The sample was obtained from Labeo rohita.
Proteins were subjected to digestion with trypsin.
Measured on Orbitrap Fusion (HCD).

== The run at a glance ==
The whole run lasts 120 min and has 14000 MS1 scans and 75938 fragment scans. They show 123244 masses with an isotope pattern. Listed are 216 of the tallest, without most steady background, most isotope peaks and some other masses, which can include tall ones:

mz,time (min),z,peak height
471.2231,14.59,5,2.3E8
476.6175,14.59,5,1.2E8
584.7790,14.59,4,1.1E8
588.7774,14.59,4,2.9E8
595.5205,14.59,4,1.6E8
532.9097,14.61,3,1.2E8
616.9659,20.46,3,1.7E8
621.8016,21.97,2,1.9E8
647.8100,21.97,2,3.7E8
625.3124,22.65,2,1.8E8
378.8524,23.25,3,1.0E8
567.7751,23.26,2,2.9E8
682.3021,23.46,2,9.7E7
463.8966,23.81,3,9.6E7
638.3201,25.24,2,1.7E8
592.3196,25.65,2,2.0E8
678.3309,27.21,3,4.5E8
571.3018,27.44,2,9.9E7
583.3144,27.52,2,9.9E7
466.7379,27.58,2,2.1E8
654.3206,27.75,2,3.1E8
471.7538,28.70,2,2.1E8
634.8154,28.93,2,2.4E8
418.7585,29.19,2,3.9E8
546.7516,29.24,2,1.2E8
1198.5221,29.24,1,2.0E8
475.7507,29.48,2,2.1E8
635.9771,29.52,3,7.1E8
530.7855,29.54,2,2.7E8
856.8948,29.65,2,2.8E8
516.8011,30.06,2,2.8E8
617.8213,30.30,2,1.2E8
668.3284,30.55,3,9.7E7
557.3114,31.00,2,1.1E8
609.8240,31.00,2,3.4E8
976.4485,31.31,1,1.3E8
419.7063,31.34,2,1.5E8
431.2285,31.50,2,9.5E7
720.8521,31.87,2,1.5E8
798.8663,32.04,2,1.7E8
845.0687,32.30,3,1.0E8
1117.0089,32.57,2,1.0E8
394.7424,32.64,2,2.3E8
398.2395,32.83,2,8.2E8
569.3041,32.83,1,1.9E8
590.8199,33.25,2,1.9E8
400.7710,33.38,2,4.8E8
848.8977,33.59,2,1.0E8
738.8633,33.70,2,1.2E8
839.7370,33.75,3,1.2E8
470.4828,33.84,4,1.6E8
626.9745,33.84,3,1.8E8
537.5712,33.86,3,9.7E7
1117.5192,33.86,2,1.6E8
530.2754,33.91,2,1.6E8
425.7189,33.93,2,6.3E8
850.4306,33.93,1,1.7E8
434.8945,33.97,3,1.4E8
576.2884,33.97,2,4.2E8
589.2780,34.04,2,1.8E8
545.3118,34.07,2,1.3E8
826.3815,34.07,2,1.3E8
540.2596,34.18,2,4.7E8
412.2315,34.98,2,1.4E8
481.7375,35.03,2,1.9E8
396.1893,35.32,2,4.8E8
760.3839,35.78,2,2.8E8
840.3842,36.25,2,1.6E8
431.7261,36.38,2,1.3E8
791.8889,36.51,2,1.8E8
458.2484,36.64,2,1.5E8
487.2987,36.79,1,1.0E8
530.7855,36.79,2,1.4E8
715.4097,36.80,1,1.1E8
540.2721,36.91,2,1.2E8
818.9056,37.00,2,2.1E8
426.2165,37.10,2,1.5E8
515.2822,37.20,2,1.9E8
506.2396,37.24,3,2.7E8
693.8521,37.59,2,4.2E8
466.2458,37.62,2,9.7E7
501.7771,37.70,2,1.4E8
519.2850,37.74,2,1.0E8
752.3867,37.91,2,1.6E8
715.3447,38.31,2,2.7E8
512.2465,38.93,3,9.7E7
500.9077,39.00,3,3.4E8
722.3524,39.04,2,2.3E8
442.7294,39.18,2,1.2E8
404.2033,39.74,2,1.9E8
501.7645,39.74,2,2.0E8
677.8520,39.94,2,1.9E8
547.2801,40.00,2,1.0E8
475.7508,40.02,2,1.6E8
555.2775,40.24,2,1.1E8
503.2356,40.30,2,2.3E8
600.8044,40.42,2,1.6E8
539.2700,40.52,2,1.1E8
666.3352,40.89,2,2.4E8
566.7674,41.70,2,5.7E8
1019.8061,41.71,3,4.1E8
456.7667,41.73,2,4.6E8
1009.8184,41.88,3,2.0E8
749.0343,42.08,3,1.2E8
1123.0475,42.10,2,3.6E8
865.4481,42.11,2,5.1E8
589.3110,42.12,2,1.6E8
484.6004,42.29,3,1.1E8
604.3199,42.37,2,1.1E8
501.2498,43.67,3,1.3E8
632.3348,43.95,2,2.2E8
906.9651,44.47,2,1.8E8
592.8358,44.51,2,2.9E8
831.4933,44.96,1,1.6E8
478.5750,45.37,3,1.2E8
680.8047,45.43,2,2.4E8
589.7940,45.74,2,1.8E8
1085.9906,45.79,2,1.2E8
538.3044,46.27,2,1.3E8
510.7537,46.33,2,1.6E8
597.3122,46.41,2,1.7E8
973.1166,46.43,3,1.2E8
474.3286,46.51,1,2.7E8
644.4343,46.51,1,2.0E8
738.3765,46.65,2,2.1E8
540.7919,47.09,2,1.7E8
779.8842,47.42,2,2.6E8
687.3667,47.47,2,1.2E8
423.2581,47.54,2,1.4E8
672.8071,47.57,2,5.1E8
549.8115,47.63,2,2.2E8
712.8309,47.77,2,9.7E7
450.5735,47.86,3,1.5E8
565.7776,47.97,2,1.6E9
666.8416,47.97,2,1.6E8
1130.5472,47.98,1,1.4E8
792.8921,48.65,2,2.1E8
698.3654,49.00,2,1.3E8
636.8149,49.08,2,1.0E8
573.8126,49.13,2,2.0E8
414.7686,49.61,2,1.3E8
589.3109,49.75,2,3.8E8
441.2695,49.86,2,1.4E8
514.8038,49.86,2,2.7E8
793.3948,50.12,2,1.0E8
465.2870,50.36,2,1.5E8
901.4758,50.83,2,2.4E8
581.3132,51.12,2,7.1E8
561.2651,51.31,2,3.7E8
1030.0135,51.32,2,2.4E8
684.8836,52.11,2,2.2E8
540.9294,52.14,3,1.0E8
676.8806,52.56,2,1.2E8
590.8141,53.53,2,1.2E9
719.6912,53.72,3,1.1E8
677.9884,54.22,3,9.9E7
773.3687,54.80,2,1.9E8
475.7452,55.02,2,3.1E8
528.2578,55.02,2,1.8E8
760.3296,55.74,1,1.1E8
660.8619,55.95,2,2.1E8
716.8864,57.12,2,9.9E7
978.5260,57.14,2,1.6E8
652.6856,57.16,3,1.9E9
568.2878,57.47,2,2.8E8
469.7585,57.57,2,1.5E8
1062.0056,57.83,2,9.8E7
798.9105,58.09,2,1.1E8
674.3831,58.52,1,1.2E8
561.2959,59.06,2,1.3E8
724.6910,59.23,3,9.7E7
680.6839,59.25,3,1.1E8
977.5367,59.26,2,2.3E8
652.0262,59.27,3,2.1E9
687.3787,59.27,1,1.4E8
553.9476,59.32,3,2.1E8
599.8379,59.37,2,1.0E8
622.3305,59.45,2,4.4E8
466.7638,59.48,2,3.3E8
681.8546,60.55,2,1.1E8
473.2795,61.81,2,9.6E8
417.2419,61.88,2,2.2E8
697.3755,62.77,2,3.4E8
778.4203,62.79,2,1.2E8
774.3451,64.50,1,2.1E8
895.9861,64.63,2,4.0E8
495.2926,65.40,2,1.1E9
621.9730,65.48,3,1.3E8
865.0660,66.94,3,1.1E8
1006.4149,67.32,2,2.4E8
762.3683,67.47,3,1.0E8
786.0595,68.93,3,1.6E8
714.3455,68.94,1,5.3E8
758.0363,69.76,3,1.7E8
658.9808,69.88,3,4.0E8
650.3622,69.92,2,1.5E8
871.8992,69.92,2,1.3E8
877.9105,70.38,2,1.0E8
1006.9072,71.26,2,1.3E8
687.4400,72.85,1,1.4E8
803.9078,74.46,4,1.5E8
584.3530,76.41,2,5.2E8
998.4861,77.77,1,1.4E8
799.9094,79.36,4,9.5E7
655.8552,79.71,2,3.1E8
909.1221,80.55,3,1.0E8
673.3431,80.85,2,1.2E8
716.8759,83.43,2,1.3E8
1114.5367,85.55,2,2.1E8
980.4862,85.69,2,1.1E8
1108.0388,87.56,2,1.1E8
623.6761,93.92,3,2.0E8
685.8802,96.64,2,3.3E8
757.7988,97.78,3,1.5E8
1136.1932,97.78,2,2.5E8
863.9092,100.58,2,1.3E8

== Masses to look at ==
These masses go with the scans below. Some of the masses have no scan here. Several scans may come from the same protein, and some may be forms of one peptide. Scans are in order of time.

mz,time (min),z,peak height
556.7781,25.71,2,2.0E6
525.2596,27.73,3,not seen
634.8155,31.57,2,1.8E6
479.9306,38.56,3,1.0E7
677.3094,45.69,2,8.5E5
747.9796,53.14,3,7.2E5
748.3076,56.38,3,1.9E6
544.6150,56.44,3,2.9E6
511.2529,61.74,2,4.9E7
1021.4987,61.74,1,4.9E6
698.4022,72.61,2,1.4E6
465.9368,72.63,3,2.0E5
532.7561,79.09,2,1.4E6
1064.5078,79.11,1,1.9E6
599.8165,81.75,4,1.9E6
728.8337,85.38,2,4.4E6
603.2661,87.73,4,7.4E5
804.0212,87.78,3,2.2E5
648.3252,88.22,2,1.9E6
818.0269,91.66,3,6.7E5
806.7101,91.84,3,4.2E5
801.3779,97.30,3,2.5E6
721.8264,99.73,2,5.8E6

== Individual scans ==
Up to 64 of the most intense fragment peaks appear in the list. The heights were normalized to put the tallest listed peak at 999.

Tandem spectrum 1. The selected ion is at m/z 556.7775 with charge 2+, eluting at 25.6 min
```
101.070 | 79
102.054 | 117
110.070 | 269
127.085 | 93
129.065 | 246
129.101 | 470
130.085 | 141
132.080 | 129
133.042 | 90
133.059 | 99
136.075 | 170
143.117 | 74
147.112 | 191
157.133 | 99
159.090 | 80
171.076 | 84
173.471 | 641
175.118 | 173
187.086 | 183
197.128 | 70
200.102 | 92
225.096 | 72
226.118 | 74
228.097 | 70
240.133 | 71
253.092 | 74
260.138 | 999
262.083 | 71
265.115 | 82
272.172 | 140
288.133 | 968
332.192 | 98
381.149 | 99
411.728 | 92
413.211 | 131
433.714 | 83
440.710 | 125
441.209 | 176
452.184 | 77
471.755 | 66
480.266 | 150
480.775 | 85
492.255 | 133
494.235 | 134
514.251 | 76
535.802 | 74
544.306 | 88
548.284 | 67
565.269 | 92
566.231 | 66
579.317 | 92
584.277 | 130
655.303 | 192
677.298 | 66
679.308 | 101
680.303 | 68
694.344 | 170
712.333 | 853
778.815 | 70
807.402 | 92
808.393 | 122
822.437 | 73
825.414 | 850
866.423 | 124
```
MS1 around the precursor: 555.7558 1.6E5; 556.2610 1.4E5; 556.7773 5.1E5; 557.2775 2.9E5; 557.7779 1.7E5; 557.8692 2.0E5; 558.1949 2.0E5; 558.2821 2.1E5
Sequence: TWIGAHDANK
Assignment confidence: 0.99
Alternatives: nothing close
Protein: Ladderlectin (H4Q32_005527, A0ABQ8N228)
Peak assignments: 147.112 -> y1, 332.192 -> y3, 584.277 -> y5, 712.333 -> y7, 825.414 -> y8, 413.211 -> y8^2, 288.133 -> b2, 129.101 -> y1-18, 130.085 -> y1-17, 807.402 -> y8-18, 808.393 -> y8-17, 260.138 -> a2, 101.070 -> internal GA-28, 129.065 -> internal GA, 225.096 -> internal HD-28, 253.092 -> internal HD, 381.149 -> internal GAHD, 110.070 -> H immonium, 159.090 -> W immonium

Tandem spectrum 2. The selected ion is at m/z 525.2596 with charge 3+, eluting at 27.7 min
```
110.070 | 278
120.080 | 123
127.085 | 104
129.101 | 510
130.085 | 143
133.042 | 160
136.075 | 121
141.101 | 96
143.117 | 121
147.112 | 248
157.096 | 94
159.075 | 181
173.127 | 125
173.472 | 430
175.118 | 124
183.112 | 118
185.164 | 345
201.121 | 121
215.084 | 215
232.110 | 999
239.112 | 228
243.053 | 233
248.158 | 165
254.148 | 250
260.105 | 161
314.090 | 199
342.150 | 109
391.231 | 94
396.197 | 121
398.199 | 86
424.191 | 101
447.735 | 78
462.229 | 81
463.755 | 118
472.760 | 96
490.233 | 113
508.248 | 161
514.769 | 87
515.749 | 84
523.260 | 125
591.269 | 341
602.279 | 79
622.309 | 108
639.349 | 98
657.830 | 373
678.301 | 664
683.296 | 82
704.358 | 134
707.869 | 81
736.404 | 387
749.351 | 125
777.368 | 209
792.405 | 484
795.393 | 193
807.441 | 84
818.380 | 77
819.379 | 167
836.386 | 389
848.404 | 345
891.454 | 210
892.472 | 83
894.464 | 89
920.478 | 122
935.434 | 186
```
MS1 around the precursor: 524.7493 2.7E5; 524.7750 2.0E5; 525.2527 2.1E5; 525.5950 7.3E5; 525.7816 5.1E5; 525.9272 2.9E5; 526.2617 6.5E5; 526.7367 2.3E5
Sequence: C[+57.0215]VATNHVGSSEALTK
Assignment confidence: 0.99
Alternatives: nothing close
Protein: Basement membrane-specific heparan sulfate proteoglycan core-like protein (ROHU_000270, A0A498ME18)
Peak assignments: 147.112 -> y1, 248.158 -> y2, 792.405 -> y8, 514.769 -> y10^2, 622.309 -> y12^2, 657.830 -> y13^2, 260.105 -> b2, 683.296 -> b6, 342.150 -> b6^2, 129.101 -> y1-18, 130.085 -> y1-17, 133.042 -> a1, 232.110 -> a2, 424.191 -> internal ATNH, 110.070 -> H immonium

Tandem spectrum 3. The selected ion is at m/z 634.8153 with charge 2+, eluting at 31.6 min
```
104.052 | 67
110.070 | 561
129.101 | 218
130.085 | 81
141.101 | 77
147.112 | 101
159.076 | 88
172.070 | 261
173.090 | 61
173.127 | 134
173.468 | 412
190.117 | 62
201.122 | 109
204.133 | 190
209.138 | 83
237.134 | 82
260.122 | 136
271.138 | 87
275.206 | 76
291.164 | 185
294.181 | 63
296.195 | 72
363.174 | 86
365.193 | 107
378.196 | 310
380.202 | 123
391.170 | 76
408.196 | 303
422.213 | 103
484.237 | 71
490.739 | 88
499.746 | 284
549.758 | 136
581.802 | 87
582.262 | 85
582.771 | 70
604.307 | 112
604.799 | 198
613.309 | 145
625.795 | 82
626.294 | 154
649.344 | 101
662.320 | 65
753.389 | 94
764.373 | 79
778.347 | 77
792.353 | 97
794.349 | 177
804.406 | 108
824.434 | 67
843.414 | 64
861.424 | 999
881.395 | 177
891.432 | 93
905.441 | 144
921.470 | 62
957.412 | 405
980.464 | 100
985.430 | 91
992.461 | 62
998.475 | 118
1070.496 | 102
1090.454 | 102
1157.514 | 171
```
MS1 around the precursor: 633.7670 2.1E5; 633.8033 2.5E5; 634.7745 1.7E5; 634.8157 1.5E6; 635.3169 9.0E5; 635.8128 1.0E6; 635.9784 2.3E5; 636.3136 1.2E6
Sequence: YITSGDFPPGSK
Assignment confidence: 0.30
Alternatives: nothing close
Protein: DNA repair RAD50 (ROHU_005644, A0A498MXF2), if the peptide is right
Peak assignments: 147.112 -> y1, 291.164 -> y3, 992.461 -> y10, 378.196 -> b3, 881.395 -> b8, 129.101 -> y1-18, 130.085 -> y1-17, 625.795 -> p-18^2, 626.294 -> p-17^2

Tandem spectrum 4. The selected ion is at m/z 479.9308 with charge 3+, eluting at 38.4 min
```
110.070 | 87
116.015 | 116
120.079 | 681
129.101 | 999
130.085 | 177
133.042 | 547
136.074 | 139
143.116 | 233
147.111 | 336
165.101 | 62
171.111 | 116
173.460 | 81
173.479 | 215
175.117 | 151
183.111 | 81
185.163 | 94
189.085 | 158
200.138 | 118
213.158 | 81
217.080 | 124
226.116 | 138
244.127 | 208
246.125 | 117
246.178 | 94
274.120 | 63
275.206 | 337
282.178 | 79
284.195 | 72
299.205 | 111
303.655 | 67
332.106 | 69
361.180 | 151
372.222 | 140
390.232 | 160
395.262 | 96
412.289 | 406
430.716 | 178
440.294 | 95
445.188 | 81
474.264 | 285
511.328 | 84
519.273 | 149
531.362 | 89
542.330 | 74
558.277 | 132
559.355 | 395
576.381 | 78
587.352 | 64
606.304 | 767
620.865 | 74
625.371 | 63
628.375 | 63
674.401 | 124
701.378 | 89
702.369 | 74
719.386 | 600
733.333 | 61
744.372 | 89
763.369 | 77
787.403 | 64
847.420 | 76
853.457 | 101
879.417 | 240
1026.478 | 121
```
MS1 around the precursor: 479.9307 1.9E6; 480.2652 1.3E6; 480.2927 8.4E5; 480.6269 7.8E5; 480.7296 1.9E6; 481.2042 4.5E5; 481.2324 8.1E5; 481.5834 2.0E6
Sequence: MLSPRMYNAVKK
Assignment confidence: 0.60
Alternatives: nothing close
Protein: Transcription factor E2F8 (ROHU_030470, A0A498LV82), if the peptide is right
Peak assignments: 147.111 -> y1, 275.206 -> y2, 559.355 -> y5, 853.457 -> y7, 879.417 -> b7, 129.101 -> y1-18, 130.085 -> y1-17, 542.330 -> y5-17, 719.386 -> p^2, 136.074 -> Y immonium

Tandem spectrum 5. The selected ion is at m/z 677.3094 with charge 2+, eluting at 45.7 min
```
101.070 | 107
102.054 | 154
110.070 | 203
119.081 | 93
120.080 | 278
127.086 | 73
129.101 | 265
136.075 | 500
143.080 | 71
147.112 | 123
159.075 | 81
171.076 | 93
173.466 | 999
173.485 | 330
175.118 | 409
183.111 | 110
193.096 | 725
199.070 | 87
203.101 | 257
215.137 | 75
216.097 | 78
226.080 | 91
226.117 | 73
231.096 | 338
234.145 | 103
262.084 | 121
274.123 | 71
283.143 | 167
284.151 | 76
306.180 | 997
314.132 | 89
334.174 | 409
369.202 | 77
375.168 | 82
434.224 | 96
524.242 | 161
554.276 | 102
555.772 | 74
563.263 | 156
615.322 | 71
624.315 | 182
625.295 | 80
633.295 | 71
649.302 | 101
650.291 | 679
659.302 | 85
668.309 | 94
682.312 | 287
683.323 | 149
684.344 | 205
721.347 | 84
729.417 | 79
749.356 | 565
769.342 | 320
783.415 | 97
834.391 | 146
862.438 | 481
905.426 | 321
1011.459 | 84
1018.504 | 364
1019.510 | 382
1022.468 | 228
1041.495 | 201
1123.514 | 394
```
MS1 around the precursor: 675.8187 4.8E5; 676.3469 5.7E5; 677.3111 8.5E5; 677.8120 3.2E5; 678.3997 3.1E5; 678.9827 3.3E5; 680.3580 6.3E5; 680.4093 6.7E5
Sequence: TETC[+57.0215]LVSC[+57.0215]VER
Assignment confidence: 0.99
Alternatives: nothing close
Protein: Mitochondrial import inner membrane translocase subunit (H4Q32_002963, A0ABQ8MPC9)
Peak assignments: 175.118 -> y1, 650.291 -> y5, 749.356 -> y6, 862.438 -> y7, 1022.468 -> y8, 1123.514 -> y9, 231.096 -> b2, 314.132 -> b3-18, 203.101 -> a2, 375.168 -> internal TC[+57.0215]L, 102.054 -> E immonium

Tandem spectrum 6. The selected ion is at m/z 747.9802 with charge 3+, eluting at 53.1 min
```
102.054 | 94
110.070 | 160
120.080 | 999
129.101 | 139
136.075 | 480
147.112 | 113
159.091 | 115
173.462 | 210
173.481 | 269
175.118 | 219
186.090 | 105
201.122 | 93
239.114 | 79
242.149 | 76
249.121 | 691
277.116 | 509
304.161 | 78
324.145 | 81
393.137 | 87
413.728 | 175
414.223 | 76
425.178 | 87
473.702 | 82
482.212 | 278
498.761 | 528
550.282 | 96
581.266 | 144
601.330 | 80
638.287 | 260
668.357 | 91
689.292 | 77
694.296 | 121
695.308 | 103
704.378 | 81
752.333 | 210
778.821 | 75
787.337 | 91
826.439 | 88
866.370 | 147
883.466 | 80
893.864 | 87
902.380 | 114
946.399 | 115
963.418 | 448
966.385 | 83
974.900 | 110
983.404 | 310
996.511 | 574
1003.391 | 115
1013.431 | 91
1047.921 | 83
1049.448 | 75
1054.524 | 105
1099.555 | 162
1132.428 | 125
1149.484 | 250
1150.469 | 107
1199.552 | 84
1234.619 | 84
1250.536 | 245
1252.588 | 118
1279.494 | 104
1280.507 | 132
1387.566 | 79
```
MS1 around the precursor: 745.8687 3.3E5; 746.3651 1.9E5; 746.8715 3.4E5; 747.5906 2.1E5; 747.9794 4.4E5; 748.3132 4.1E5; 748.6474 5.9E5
Sequence: FEYNDWHTGEPNNGGGYER
Assignment confidence: 0.99
Alternatives: nothing close
Protein: Ladderlectin (H4Q32_005527, A0ABQ8N228)
Peak assignments: 175.118 -> y1, 304.161 -> y2, 581.266 -> y5, 638.287 -> y6, 752.333 -> y7, 866.370 -> y8, 963.418 -> y9, 482.212 -> y9^2, 1149.484 -> y11, 1250.536 -> y12, 694.296 -> y13^2, 787.337 -> y14^2, 983.404 -> y17^2, 1047.921 -> y18^2, 277.116 -> b2, 1150.469 -> b9, 1279.494 -> b10, 425.178 -> y8-17^2, 946.399 -> y9-17, 473.702 -> y9-17^2, 778.821 -> y14-17^2, 974.900 -> y17-17^2, 1132.428 -> b9-18, 249.121 -> a2, 239.114 -> internal HT, 324.145 -> internal WH, 393.137 -> internal YND, 102.054 -> E immonium, 110.070 -> H immonium, 120.080 -> F immonium, 136.075 -> Y immonium, 159.091 -> W immonium, 1280.507 -> b10 isotope

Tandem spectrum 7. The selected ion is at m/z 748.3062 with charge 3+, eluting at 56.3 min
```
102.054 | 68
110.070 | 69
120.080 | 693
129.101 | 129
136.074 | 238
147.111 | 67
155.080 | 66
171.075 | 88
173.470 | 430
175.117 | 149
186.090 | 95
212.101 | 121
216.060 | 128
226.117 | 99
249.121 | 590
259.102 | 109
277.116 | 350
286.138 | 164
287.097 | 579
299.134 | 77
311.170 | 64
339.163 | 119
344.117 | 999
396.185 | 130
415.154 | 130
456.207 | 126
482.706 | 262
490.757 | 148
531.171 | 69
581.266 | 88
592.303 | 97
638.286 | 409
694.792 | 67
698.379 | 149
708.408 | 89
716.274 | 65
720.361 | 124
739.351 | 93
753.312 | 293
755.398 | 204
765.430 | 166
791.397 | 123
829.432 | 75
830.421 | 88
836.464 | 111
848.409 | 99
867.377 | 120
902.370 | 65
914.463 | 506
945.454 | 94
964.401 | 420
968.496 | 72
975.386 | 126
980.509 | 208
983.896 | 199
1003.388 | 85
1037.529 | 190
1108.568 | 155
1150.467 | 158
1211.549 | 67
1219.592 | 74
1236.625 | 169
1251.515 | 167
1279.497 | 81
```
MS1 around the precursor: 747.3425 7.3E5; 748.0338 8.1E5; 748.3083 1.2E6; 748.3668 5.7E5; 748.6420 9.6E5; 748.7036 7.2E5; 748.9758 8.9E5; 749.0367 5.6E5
Compared with scan 6, the neutral mass is about 0.98 Da heavier. Shared peaks include scan 6's b2, b9, b10, y1, y5 and y6. Shifted by that mass, divided by the ion's charge: that scan's y7 to 753.312, y9 to 964.401, y9^2 to 482.706, y12 to 1251.515, y13^2 to 694.792.
Sequence: FEYNDWHTGEPNN[+0.9840]GGGYER
Assignment confidence: 0.99
Alternatives: nothing close
Protein: Ladderlectin (H4Q32_005527, A0ABQ8N228)
Peak assignments: 175.117 -> y1, 581.266 -> y5, 638.286 -> y6, 753.312 -> y7, 964.401 -> y9, 482.706 -> y9^2, 1251.515 -> y12, 694.792 -> y13^2, 902.370 -> y16^2, 983.896 -> y17^2, 277.116 -> b2, 1150.467 -> b9, 1279.497 -> b10, 975.386 -> y17-17^2, 259.102 -> b2-18, 249.121 -> a2, 287.097 -> internal NN[+0.9840]G, 344.117 -> internal NN[+0.9840]GG, 102.054 -> E immonium, 110.070 -> H immonium, 120.080 -> F immonium, 136.074 -> Y immonium

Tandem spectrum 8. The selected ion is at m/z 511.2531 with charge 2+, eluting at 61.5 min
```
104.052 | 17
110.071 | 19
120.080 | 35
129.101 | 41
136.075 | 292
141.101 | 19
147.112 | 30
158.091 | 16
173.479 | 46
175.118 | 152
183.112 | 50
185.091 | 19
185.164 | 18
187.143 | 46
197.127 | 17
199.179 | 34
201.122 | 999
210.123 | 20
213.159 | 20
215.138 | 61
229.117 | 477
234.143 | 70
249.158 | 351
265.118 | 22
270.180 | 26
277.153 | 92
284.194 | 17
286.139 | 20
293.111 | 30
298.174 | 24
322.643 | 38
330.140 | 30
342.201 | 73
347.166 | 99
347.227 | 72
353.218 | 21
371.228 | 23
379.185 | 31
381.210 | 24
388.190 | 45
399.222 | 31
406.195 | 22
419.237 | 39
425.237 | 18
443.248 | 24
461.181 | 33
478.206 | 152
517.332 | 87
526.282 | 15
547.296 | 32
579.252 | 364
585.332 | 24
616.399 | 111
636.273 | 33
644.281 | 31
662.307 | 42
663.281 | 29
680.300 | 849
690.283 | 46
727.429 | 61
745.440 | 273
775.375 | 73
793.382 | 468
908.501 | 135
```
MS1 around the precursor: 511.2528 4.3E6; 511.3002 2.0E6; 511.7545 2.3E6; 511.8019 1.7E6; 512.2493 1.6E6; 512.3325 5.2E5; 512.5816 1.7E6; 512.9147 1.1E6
Sequence: DLLTTMGDR
Assignment confidence: 0.99
Alternatives: nothing close
Protein: Myosin regulatory light polypeptide 9 (ROHU_015016, A0A498NQV2)
Peak assignments: 175.118 -> y1, 347.166 -> y3, 478.206 -> y4, 579.252 -> y5, 680.300 -> y6, 793.382 -> y7, 229.117 -> b2, 342.201 -> b3, 443.248 -> b4, 158.091 -> y1-17, 330.140 -> y3-17, 461.181 -> y4-17, 775.375 -> y7-18, 388.190 -> y7-18^2, 425.237 -> b4-18, 526.282 -> b5-18, 201.122 -> a2, 187.143 -> internal LT-28, 197.127 -> internal LT-18, 215.138 -> internal LT, 104.052 -> M immonium
Likely also present: LYEVGLLSK (2+), giving 147.112 -> y1, 234.143 -> y2, 277.153 -> b2, 347.227 -> y3, 406.195 -> b3, 517.332 -> y5, 616.399 -> y6, 745.440 -> y7, 908.501 -> y8

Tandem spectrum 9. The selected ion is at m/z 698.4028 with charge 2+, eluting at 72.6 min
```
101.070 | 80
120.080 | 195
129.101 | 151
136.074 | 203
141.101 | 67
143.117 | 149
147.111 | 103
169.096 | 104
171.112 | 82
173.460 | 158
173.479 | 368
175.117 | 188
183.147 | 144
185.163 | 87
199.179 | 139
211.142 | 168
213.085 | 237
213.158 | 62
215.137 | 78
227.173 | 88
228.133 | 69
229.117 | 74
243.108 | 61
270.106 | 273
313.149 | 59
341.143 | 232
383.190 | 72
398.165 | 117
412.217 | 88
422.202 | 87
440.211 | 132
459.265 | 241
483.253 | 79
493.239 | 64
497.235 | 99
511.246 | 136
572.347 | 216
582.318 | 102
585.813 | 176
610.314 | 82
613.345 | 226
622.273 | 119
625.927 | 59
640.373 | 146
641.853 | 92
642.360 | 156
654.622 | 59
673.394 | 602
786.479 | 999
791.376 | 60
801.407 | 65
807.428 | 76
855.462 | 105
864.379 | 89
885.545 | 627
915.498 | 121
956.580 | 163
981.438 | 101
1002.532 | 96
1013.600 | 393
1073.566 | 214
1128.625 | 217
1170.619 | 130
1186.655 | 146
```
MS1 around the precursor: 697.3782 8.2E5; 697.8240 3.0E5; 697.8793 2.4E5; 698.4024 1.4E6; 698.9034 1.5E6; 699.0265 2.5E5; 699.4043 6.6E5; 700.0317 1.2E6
Sequence: LGPDGAVLTIANVR
Assignment confidence: 0.99
Alternatives: nothing close
Protein: a variant or close relative of Basement membrane-specific heparan sulfate proteoglycan core-like protein (ROHU_000270, A0A498ME18)
Peak assignments: 175.117 -> y1, 459.265 -> y4, 572.347 -> y5, 673.394 -> y6, 786.479 -> y7, 885.545 -> y8, 956.580 -> y9, 1013.600 -> y10, 1128.625 -> y11, 613.345 -> y12^2, 641.853 -> y13^2, 171.112 -> b2, 383.190 -> b4, 440.211 -> b5, 511.246 -> b6, 610.314 -> b7, 422.202 -> b5-18, 493.239 -> b6-18, 143.117 -> a2, 412.217 -> a5, 483.253 -> a6, 582.318 -> a7, 185.163 -> internal VL-28, 213.085 -> internal PD, 213.158 -> internal VL, 215.137 -> internal LT, 228.133 -> internal GAV, 270.106 -> internal GPD, 341.143 -> internal PDGA

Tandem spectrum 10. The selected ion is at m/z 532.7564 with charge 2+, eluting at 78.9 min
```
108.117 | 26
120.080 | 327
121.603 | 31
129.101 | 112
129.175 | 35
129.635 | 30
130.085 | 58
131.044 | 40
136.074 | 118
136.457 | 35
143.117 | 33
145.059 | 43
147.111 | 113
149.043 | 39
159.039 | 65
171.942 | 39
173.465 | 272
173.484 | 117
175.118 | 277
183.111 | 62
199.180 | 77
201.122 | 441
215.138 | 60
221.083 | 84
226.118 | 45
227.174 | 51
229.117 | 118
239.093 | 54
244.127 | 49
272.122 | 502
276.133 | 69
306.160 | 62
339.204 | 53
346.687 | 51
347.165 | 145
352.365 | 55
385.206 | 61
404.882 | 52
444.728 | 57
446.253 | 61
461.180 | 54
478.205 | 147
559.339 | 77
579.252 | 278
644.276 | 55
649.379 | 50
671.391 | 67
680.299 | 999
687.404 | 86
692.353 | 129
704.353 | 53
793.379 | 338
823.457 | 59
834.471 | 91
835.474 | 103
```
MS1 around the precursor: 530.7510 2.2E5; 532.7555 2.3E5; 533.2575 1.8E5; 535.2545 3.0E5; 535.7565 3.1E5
Relative to scan 8, the neutral mass is about 43.01 Da heavier. Shared peaks include that scan's y1, y3, y4, y5, y6 and y7. Moved by the same mass: scan 8's b2 to 272.122, b3 to 385.206.
Sequence: [+43.0058]-DLLTTMGDR
Assignment confidence: 0.85
Alternatives: nothing close
Protein: Myosin regulatory light polypeptide 9 (ROHU_015016, A0A498NQV2)
Peak assignments: 175.118 -> y1, 347.165 -> y3, 478.205 -> y4, 579.252 -> y5, 680.299 -> y6, 793.379 -> y7, 159.039 -> b1, 272.122 -> b2, 385.206 -> b3, 461.180 -> y4-17, 444.728 -> y8-18^2, 131.044 -> a1, 244.127 -> a2, 199.180 -> internal LL-28, 215.138 -> internal LT, 227.174 -> internal LL

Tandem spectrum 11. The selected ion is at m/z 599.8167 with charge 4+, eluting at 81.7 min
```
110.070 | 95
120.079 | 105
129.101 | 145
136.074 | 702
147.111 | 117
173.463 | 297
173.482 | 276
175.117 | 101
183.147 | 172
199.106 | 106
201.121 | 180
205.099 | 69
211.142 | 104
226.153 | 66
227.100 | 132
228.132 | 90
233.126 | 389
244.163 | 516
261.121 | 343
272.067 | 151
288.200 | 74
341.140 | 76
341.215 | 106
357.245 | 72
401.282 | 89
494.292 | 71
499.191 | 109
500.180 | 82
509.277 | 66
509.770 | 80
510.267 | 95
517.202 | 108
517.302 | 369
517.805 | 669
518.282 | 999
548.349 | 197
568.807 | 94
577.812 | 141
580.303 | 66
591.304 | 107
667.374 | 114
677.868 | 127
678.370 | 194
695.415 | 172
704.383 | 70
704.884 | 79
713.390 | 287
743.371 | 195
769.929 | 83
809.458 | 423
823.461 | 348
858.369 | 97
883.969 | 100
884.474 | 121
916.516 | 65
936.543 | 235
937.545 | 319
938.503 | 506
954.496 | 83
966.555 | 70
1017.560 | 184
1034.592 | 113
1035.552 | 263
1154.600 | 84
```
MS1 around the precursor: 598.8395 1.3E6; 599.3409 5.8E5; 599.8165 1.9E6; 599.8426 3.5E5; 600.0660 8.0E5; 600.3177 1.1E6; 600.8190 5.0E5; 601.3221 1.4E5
Sequence: QC[+57.0215]IDLGGNLASIHTALTHSFLK
Assignment confidence: 0.90
Alternatives: nothing close
Protein: Ladderlectin (H4Q32_005527, A0ABQ8N228)
Peak assignments: 147.111 -> y1, 494.292 -> y4, 916.516 -> y8, 1017.560 -> y9, 577.812 -> y10^2, 677.868 -> y12^2, 713.390 -> y13^2, 769.929 -> y14^2, 883.969 -> y17^2, 517.202 -> b4, 858.369 -> b8, 129.101 -> y1-18, 568.807 -> y10-18^2, 704.383 -> y13-18^2, 272.067 -> b2-17, 499.191 -> b4-18, 500.180 -> b4-17, 110.070 -> H immonium, 120.079 -> F immonium, 678.370 -> y12^2 isotope, 704.884 -> y13-18^2 isotope, 884.474 -> y17^2 isotope
Likely also present: YPLGVYFLPK (2+), giving 244.163 -> y2, 261.121 -> b2, 357.245 -> y3, 667.374 -> y5, 823.461 -> y7, 936.543 -> y8

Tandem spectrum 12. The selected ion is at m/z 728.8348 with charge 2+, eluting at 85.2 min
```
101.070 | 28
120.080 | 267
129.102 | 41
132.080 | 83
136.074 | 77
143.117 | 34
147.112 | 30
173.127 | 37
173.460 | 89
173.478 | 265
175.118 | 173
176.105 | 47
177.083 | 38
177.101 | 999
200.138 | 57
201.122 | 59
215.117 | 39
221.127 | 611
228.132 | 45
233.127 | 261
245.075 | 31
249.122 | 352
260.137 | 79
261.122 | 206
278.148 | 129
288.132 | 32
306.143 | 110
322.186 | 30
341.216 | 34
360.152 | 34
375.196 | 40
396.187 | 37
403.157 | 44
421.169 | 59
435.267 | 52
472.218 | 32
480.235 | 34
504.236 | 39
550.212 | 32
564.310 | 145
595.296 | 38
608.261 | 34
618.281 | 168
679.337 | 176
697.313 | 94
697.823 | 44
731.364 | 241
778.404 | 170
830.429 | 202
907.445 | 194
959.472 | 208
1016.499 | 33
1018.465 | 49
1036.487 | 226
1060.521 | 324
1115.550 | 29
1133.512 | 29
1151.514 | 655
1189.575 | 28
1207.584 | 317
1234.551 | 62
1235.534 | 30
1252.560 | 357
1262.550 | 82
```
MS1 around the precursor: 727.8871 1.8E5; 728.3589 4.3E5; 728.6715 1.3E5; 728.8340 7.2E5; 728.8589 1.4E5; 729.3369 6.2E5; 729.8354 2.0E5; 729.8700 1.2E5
Sequence: [+57.0215]-FTDEEVDELFR
Assignment confidence: 0.70
Alternatives: nothing close
Protein: Myosin regulatory light polypeptide 9 (ROHU_015016, A0A498NQV2), if the peptide is right
Peak assignments: 175.118 -> y1, 322.186 -> y2, 435.267 -> y3, 564.310 -> y4, 679.337 -> y5, 778.404 -> y6, 907.445 -> y7, 1036.487 -> y8, 1151.514 -> y9, 1252.560 -> y10, 306.143 -> b2, 421.169 -> b3, 550.212 -> b4, 1133.512 -> y9-18, 1234.551 -> y10-18, 1235.534 -> y10-17, 288.132 -> b2-18, 403.157 -> b3-18, 177.101 -> a1, 278.148 -> a2, 245.075 -> internal DE, 120.080 -> F immonium

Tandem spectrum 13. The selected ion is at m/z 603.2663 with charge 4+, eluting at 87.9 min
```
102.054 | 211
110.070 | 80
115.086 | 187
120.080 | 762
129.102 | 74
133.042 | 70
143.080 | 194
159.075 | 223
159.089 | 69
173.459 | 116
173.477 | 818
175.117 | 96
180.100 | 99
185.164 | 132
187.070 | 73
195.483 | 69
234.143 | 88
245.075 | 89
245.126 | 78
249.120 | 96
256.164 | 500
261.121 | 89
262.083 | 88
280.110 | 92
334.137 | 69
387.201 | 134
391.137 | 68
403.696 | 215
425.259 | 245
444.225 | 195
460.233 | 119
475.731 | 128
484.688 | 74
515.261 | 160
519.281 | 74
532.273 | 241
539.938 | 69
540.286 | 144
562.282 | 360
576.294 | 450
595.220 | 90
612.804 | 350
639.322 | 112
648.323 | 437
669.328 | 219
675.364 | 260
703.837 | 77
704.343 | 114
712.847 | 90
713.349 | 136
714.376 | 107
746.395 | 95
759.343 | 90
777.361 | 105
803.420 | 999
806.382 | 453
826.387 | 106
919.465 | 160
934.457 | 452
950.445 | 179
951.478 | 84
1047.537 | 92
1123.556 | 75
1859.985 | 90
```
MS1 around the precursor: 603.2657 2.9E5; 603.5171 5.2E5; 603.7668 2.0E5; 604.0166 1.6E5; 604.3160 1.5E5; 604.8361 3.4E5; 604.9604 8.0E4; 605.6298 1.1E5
Sequence: N[+0.9840]AFTC[+57.0215]FDEEATGFIHEDHLR
Assignment confidence: 0.98
Alternatives: nothing close
Protein: Myosin regulatory light polypeptide 9 (ROHU_015016, A0A498NQV2)
Peak assignments: 175.117 -> y1, 425.259 -> y3, 540.286 -> y4, 669.328 -> y5, 806.382 -> y6, 403.696 -> y6^2, 919.465 -> y7, 460.233 -> y7^2, 1123.556 -> y9, 562.282 -> y9^2, 612.804 -> y10^2, 648.323 -> y11^2, 712.847 -> y12^2, 777.361 -> y13^2, 187.070 -> b2, 334.137 -> b3, 595.220 -> b5, 639.322 -> y11-18^2, 703.837 -> y12-18^2, 159.075 -> a2, 102.054 -> E immonium, 110.070 -> H immonium, 120.080 -> F immonium, 133.042 -> C(cam) immonium, 704.343 -> y12-18^2 isotope, 713.349 -> y12^2 isotope

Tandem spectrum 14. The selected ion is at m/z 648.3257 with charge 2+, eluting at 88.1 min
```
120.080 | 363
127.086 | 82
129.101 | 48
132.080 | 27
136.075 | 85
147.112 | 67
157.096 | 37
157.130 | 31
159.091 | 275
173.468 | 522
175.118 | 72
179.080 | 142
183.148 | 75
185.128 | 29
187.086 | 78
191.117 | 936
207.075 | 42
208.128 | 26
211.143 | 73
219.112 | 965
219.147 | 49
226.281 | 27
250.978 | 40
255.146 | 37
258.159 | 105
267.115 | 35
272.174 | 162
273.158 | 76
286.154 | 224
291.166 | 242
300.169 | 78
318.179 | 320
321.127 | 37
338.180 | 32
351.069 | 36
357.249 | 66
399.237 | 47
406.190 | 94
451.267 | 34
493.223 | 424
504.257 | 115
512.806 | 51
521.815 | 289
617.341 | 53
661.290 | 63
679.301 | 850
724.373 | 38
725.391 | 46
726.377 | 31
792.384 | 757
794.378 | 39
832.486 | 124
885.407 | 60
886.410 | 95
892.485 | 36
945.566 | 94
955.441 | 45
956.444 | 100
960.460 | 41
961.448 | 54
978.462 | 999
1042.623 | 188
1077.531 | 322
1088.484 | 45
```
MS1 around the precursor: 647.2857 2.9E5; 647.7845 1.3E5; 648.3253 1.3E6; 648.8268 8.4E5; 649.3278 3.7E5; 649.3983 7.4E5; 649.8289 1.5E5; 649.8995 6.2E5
Sequence: AFVWLWSDGSK
Assignment confidence: 0.99
Alternatives: nothing close
Protein: Ladderlectin (H4Q32_005527, A0ABQ8N228)
Peak assignments: 147.112 -> y1, 291.166 -> y3, 406.190 -> y4, 493.223 -> y5, 679.301 -> y6, 792.384 -> y7, 978.462 -> y8, 1077.531 -> y9, 219.112 -> b2, 318.179 -> b3, 504.257 -> b4, 617.341 -> b5, 129.101 -> y1-18, 661.290 -> y6-18, 960.460 -> y8-18, 300.169 -> b3-18, 191.117 -> a2, 258.159 -> internal VW-28, 286.154 -> internal VW, 399.237 -> internal VWL, 120.080 -> F immonium, 159.091 -> W immonium

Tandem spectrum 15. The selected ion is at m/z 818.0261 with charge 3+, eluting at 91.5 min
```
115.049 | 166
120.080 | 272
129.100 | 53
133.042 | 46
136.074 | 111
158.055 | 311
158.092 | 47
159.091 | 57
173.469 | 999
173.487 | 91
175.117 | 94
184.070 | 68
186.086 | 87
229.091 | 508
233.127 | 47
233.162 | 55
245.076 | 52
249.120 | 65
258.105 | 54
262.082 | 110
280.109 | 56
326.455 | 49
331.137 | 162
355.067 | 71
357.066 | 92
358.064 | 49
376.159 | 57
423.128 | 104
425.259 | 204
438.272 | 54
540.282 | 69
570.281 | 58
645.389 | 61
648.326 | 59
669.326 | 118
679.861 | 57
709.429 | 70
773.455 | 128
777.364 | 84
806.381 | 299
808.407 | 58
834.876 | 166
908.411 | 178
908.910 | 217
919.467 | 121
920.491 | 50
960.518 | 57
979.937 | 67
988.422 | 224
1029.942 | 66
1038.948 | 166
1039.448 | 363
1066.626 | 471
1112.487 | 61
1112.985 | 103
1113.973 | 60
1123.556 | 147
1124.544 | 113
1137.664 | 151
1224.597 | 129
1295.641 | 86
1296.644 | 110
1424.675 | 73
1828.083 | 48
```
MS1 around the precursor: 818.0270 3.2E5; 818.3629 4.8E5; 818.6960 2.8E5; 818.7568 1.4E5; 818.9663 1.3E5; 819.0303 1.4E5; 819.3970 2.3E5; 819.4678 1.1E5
Against scan 13, this peptide measures about 42.02 Da heavier. The peaks in common include scan 13's y3, y4, y5, y6, y7, y9, y11^2 and y13^2. Shifted by that mass: that scan's b2 to 229.091, b3 to 376.159.
Sequence: [+43.0058]-NAFTC[+57.0215]FDEEATGFIHEDHLR
Assignment confidence: 0.90
Alternatives: nothing close
Protein: Myosin regulatory light polypeptide 9 (ROHU_015016, A0A498NQV2)
Peak assignments: 175.117 -> y1, 425.259 -> y3, 540.282 -> y4, 669.326 -> y5, 806.381 -> y6, 919.467 -> y7, 1123.556 -> y9, 1224.597 -> y10, 1295.641 -> y11, 648.326 -> y11^2, 1424.675 -> y12, 777.364 -> y13^2, 834.876 -> y14^2, 908.411 -> y15^2, 988.422 -> y16^2, 1038.948 -> y17^2, 1112.487 -> y18^2, 158.055 -> b1, 229.091 -> b2, 376.159 -> b3, 158.092 -> y1-17, 1029.942 -> y17-18^2, 245.076 -> internal DE, 249.120 -> internal FT, 262.082 -> internal TC[+57.0215], 423.128 -> internal C[+57.0215]FD, 120.080 -> F immonium, 133.042 -> C(cam) immonium, 908.910 -> y15^2 isotope, 1039.448 -> y17^2 isotope, 1112.985 -> y18^2 isotope, 1296.644 -> y11 isotope

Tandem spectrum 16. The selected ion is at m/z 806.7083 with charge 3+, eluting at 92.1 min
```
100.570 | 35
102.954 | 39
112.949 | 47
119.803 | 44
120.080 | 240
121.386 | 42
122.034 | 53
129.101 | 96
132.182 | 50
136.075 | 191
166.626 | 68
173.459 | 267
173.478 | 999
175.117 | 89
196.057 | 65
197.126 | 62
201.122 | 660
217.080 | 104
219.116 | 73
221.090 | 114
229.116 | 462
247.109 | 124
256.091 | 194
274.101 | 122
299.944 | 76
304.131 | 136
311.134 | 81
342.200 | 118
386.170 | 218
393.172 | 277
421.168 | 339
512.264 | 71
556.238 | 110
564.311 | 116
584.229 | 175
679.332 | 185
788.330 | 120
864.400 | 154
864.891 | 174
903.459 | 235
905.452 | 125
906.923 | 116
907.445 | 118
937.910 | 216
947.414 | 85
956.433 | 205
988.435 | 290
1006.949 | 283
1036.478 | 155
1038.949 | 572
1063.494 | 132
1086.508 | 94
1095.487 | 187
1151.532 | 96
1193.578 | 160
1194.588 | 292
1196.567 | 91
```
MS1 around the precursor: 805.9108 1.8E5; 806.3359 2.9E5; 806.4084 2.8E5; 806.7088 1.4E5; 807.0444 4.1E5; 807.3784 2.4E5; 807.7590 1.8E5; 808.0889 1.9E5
Against scan 8, this peptide measures about 1396.61 Da heavier. The peaks in common include scan 8's b2, b3 and y1.
Sequence: DLLTTM[+15.9949]GDRFTDEEVDELFR
Assignment confidence: 0.99
Alternatives: nothing close
Protein: Myosin regulatory light polypeptide 9 (ROHU_015016, A0A498NQV2)
Peak assignments: 175.117 -> y1, 564.311 -> y4, 679.332 -> y5, 907.445 -> y7, 1036.478 -> y8, 1151.532 -> y9, 864.400 -> y14^2, 937.910 -> y15^2, 988.435 -> y16^2, 1038.949 -> y17^2, 1095.487 -> y18^2, 229.116 -> b2, 342.200 -> b3, 956.433 -> y16-64^2, 1006.949 -> y17-64^2, 1063.494 -> y18-64^2, 1086.508 -> y18-18^2, 201.122 -> a2, 120.080 -> F immonium

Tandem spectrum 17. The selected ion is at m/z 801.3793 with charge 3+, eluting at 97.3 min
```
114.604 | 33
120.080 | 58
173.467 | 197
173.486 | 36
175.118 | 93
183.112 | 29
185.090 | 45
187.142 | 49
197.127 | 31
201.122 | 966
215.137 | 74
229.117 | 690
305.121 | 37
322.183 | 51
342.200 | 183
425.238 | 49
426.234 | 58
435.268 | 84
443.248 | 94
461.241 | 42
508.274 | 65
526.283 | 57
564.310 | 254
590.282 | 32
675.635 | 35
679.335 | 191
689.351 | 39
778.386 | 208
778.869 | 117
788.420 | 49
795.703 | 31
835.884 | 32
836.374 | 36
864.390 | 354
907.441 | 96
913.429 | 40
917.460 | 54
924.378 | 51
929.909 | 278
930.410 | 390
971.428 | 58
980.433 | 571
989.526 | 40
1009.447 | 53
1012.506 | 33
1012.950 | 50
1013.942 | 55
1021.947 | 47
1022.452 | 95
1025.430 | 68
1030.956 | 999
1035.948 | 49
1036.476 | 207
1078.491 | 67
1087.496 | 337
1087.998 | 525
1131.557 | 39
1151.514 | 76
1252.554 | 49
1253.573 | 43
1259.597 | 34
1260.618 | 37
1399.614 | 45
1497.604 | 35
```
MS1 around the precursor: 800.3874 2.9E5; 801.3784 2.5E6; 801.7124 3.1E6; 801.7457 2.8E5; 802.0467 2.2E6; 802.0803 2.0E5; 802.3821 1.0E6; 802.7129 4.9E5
Compared with scan 16, the neutral mass is about 15.99 Da lighter. Recurring here: that scan's b3, y1, y4, y5, y7, y8, y9 and y14^2. Moved by the same mass, divided by the ion's charge: that scan's y15^2 to 929.909, y16^2 to 980.433, y17^2 to 1030.956, y18^2 to 1087.496.
Sequence: DLLTTMGDRFTDEEVDELFR
Assignment confidence: 0.99
Alternatives: nothing close
Protein: Myosin regulatory light polypeptide 9 (ROHU_015016, A0A498NQV2)
Peak assignments: 175.118 -> y1, 322.183 -> y2, 435.268 -> y3, 564.310 -> y4, 679.335 -> y5, 907.441 -> y7, 1036.476 -> y8, 1151.514 -> y9, 1252.554 -> y10, 1399.614 -> y11, 835.884 -> y13^2, 864.390 -> y14^2, 929.909 -> y15^2, 980.433 -> y16^2, 1030.956 -> y17^2, 1087.496 -> y18^2, 229.117 -> b2, 342.200 -> b3, 443.248 -> b4, 971.428 -> y16-18^2, 1021.947 -> y17-18^2, 1022.452 -> y17-17^2, 1078.491 -> y18-18^2, 425.238 -> b4-18, 526.283 -> b5-18, 201.122 -> a2, 795.703 -> p-17^3, 187.142 -> internal LT-28, 197.127 -> internal LT-18, 215.137 -> internal LT, 120.080 -> F immonium, 930.410 -> y15^2 isotope, 1087.998 -> y18^2 isotope

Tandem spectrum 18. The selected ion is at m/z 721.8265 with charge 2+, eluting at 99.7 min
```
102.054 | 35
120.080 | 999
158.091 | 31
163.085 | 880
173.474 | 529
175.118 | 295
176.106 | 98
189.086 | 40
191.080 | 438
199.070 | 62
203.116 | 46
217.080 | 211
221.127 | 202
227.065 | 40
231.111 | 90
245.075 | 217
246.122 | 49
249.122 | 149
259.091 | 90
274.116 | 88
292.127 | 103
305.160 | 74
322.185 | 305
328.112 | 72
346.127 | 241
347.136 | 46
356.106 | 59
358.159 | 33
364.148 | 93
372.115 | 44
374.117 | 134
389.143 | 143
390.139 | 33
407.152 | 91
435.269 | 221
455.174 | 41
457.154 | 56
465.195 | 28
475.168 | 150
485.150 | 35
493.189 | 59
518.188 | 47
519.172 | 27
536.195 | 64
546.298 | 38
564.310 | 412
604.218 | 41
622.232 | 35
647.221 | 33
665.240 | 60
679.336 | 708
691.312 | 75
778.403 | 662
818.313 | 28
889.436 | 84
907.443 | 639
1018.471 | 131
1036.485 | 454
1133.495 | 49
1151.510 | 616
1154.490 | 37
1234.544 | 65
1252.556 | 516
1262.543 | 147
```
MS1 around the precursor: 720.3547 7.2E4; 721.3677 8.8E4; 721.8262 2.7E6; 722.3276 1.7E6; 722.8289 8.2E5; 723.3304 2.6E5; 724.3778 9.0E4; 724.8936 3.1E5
Against scan 17, the neutral mass is about 959.48 Da lighter. Recurring here: that scan's y2, y3, y4, y5, y7, y8, y9 and y10.
Sequence: [+43.0058]-FTDEEVDELFR
Assignment confidence: 0.80
Alternatives: nothing close
Protein: Myosin regulatory light polypeptide 9 (ROHU_015016, A0A498NQV2), if the peptide is right
Peak assignments: 175.118 -> y1, 322.185 -> y2, 435.269 -> y3, 564.310 -> y4, 679.336 -> y5, 778.403 -> y6, 907.443 -> y7, 1036.485 -> y8, 1151.510 -> y9, 1252.556 -> y10, 191.080 -> b1, 292.127 -> b2, 407.152 -> b3, 536.195 -> b4, 665.240 -> b5, 158.091 -> y1-17, 305.160 -> y2-17, 546.298 -> y4-18, 889.436 -> y7-18, 1018.471 -> y8-18, 1133.495 -> y9-18, 1234.544 -> y10-18, 274.116 -> b2-18, 389.143 -> b3-18, 518.188 -> b4-18, 647.221 -> b5-18, 163.085 -> a1, 189.086 -> internal TD-28, 199.070 -> internal TD-18, 217.080 -> internal TD, 227.065 -> internal DE-18, 245.075 -> internal DE, 259.091 -> internal EE, 356.106 -> internal DEE-18, 358.159 -> internal EEV, 374.117 -> internal DEE, 102.054 -> E immonium, 120.080 -> F immonium

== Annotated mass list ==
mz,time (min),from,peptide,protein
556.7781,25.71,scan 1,TWIGAHDANK,Ladderlectin (A0ABQ8N228)
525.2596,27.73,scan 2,C[+57.0215]VATNHVGSSEALTK,Basement membrane-specific heparan sulfate proteoglycan core-like protein (A0A498ME18)
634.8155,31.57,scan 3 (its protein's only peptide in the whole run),YITSGDFPPGSK (only a guess),"DNA repair RAD50 (A0A498MXF2), if the peptide is right (rests on one peptide)"
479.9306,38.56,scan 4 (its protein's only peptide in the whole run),MLSPRMYNAVKK (uncertain),"Transcription factor E2F8 (A0A498LV82), if the peptide is right (rests on one peptide)"
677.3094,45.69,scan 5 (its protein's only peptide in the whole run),TETC[+57.0215]LVSC[+57.0215]VER,Mitochondrial import inner membrane translocase subunit (A0ABQ8MPC9) (rests on one peptide)
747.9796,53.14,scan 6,FEYNDWHTGEPNNGGGYER,Ladderlectin (A0ABQ8N228)
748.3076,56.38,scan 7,FEYNDWHTGEPNN[+0.9840]GGGYER,Ladderlectin (A0ABQ8N228)
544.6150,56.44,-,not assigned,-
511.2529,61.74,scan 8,DLLTTMGDR,Myosin regulatory light polypeptide 9 (A0A498NQV2)
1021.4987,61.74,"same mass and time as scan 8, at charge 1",DLLTTMGDR,Myosin regulatory light polypeptide 9 (A0A498NQV2)
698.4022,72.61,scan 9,LGPDGAVLTIANVR,a variant or close relative of Basement membrane-specific heparan sulfate proteoglycan core-like protein (A0A498ME18)
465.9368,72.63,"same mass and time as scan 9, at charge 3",LGPDGAVLTIANVR,a variant or close relative of Basement membrane-specific heparan sulfate proteoglycan core-like protein (A0A498ME18)
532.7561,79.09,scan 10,[+43.0058]-DLLTTMGDR,Myosin regulatory light polypeptide 9 (A0A498NQV2)
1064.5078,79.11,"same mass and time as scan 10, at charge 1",[+43.0058]-DLLTTMGDR,Myosin regulatory light polypeptide 9 (A0A498NQV2)
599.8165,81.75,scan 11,QC[+57.0215]IDLGGNLASIHTALTHSFLK,Ladderlectin (A0ABQ8N228)
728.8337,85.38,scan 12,[+57.0215]-FTDEEVDELFR (uncertain),"Myosin regulatory light polypeptide 9 (A0A498NQV2), if the peptide is right"
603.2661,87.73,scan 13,N[+0.9840]AFTC[+57.0215]FDEEATGFIHEDHLR,Myosin regulatory light polypeptide 9 (A0A498NQV2)
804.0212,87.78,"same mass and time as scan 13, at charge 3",N[+0.9840]AFTC[+57.0215]FDEEATGFIHEDHLR,Myosin regulatory light polypeptide 9 (A0A498NQV2)
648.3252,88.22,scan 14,AFVWLWSDGSK,Ladderlectin (A0ABQ8N228)
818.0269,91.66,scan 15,[+43.0058]-NAFTC[+57.0215]FDEEATGFIHEDHLR,Myosin regulatory light polypeptide 9 (A0A498NQV2)
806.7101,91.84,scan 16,DLLTTM[+15.9949]GDRFTDEEVDELFR,Myosin regulatory light polypeptide 9 (A0A498NQV2)
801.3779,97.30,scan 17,DLLTTMGDRFTDEEVDELFR,Myosin regulatory light polypeptide 9 (A0A498NQV2)
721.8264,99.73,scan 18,[+43.0058]-FTDEEVDELFR (uncertain),"Myosin regulatory light polypeptide 9 (A0A498NQV2), if the peptide is right"

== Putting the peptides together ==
- Scans 1, 6, 7, 11 and 14: 4 peptides of Ladderlectin (H4Q32_005527, A0ABQ8N228). These scans cover residues 56-77 and 90-129 of its 178 residues.
- Scans 2 and 9: 2 peptides of Basement membrane-specific heparan sulfate proteoglycan core-like protein (ROHU_000270, A0A498ME18) or of its close relatives.
- Scans 8, 10, 13, 15, 16 and 17: 3 peptides of Myosin regulatory light polypeptide 9 (ROHU_015016, A0A498NQV2). These scans cover residues 129-168 of its 197 residues. Scans 12 and 18 may belong here too.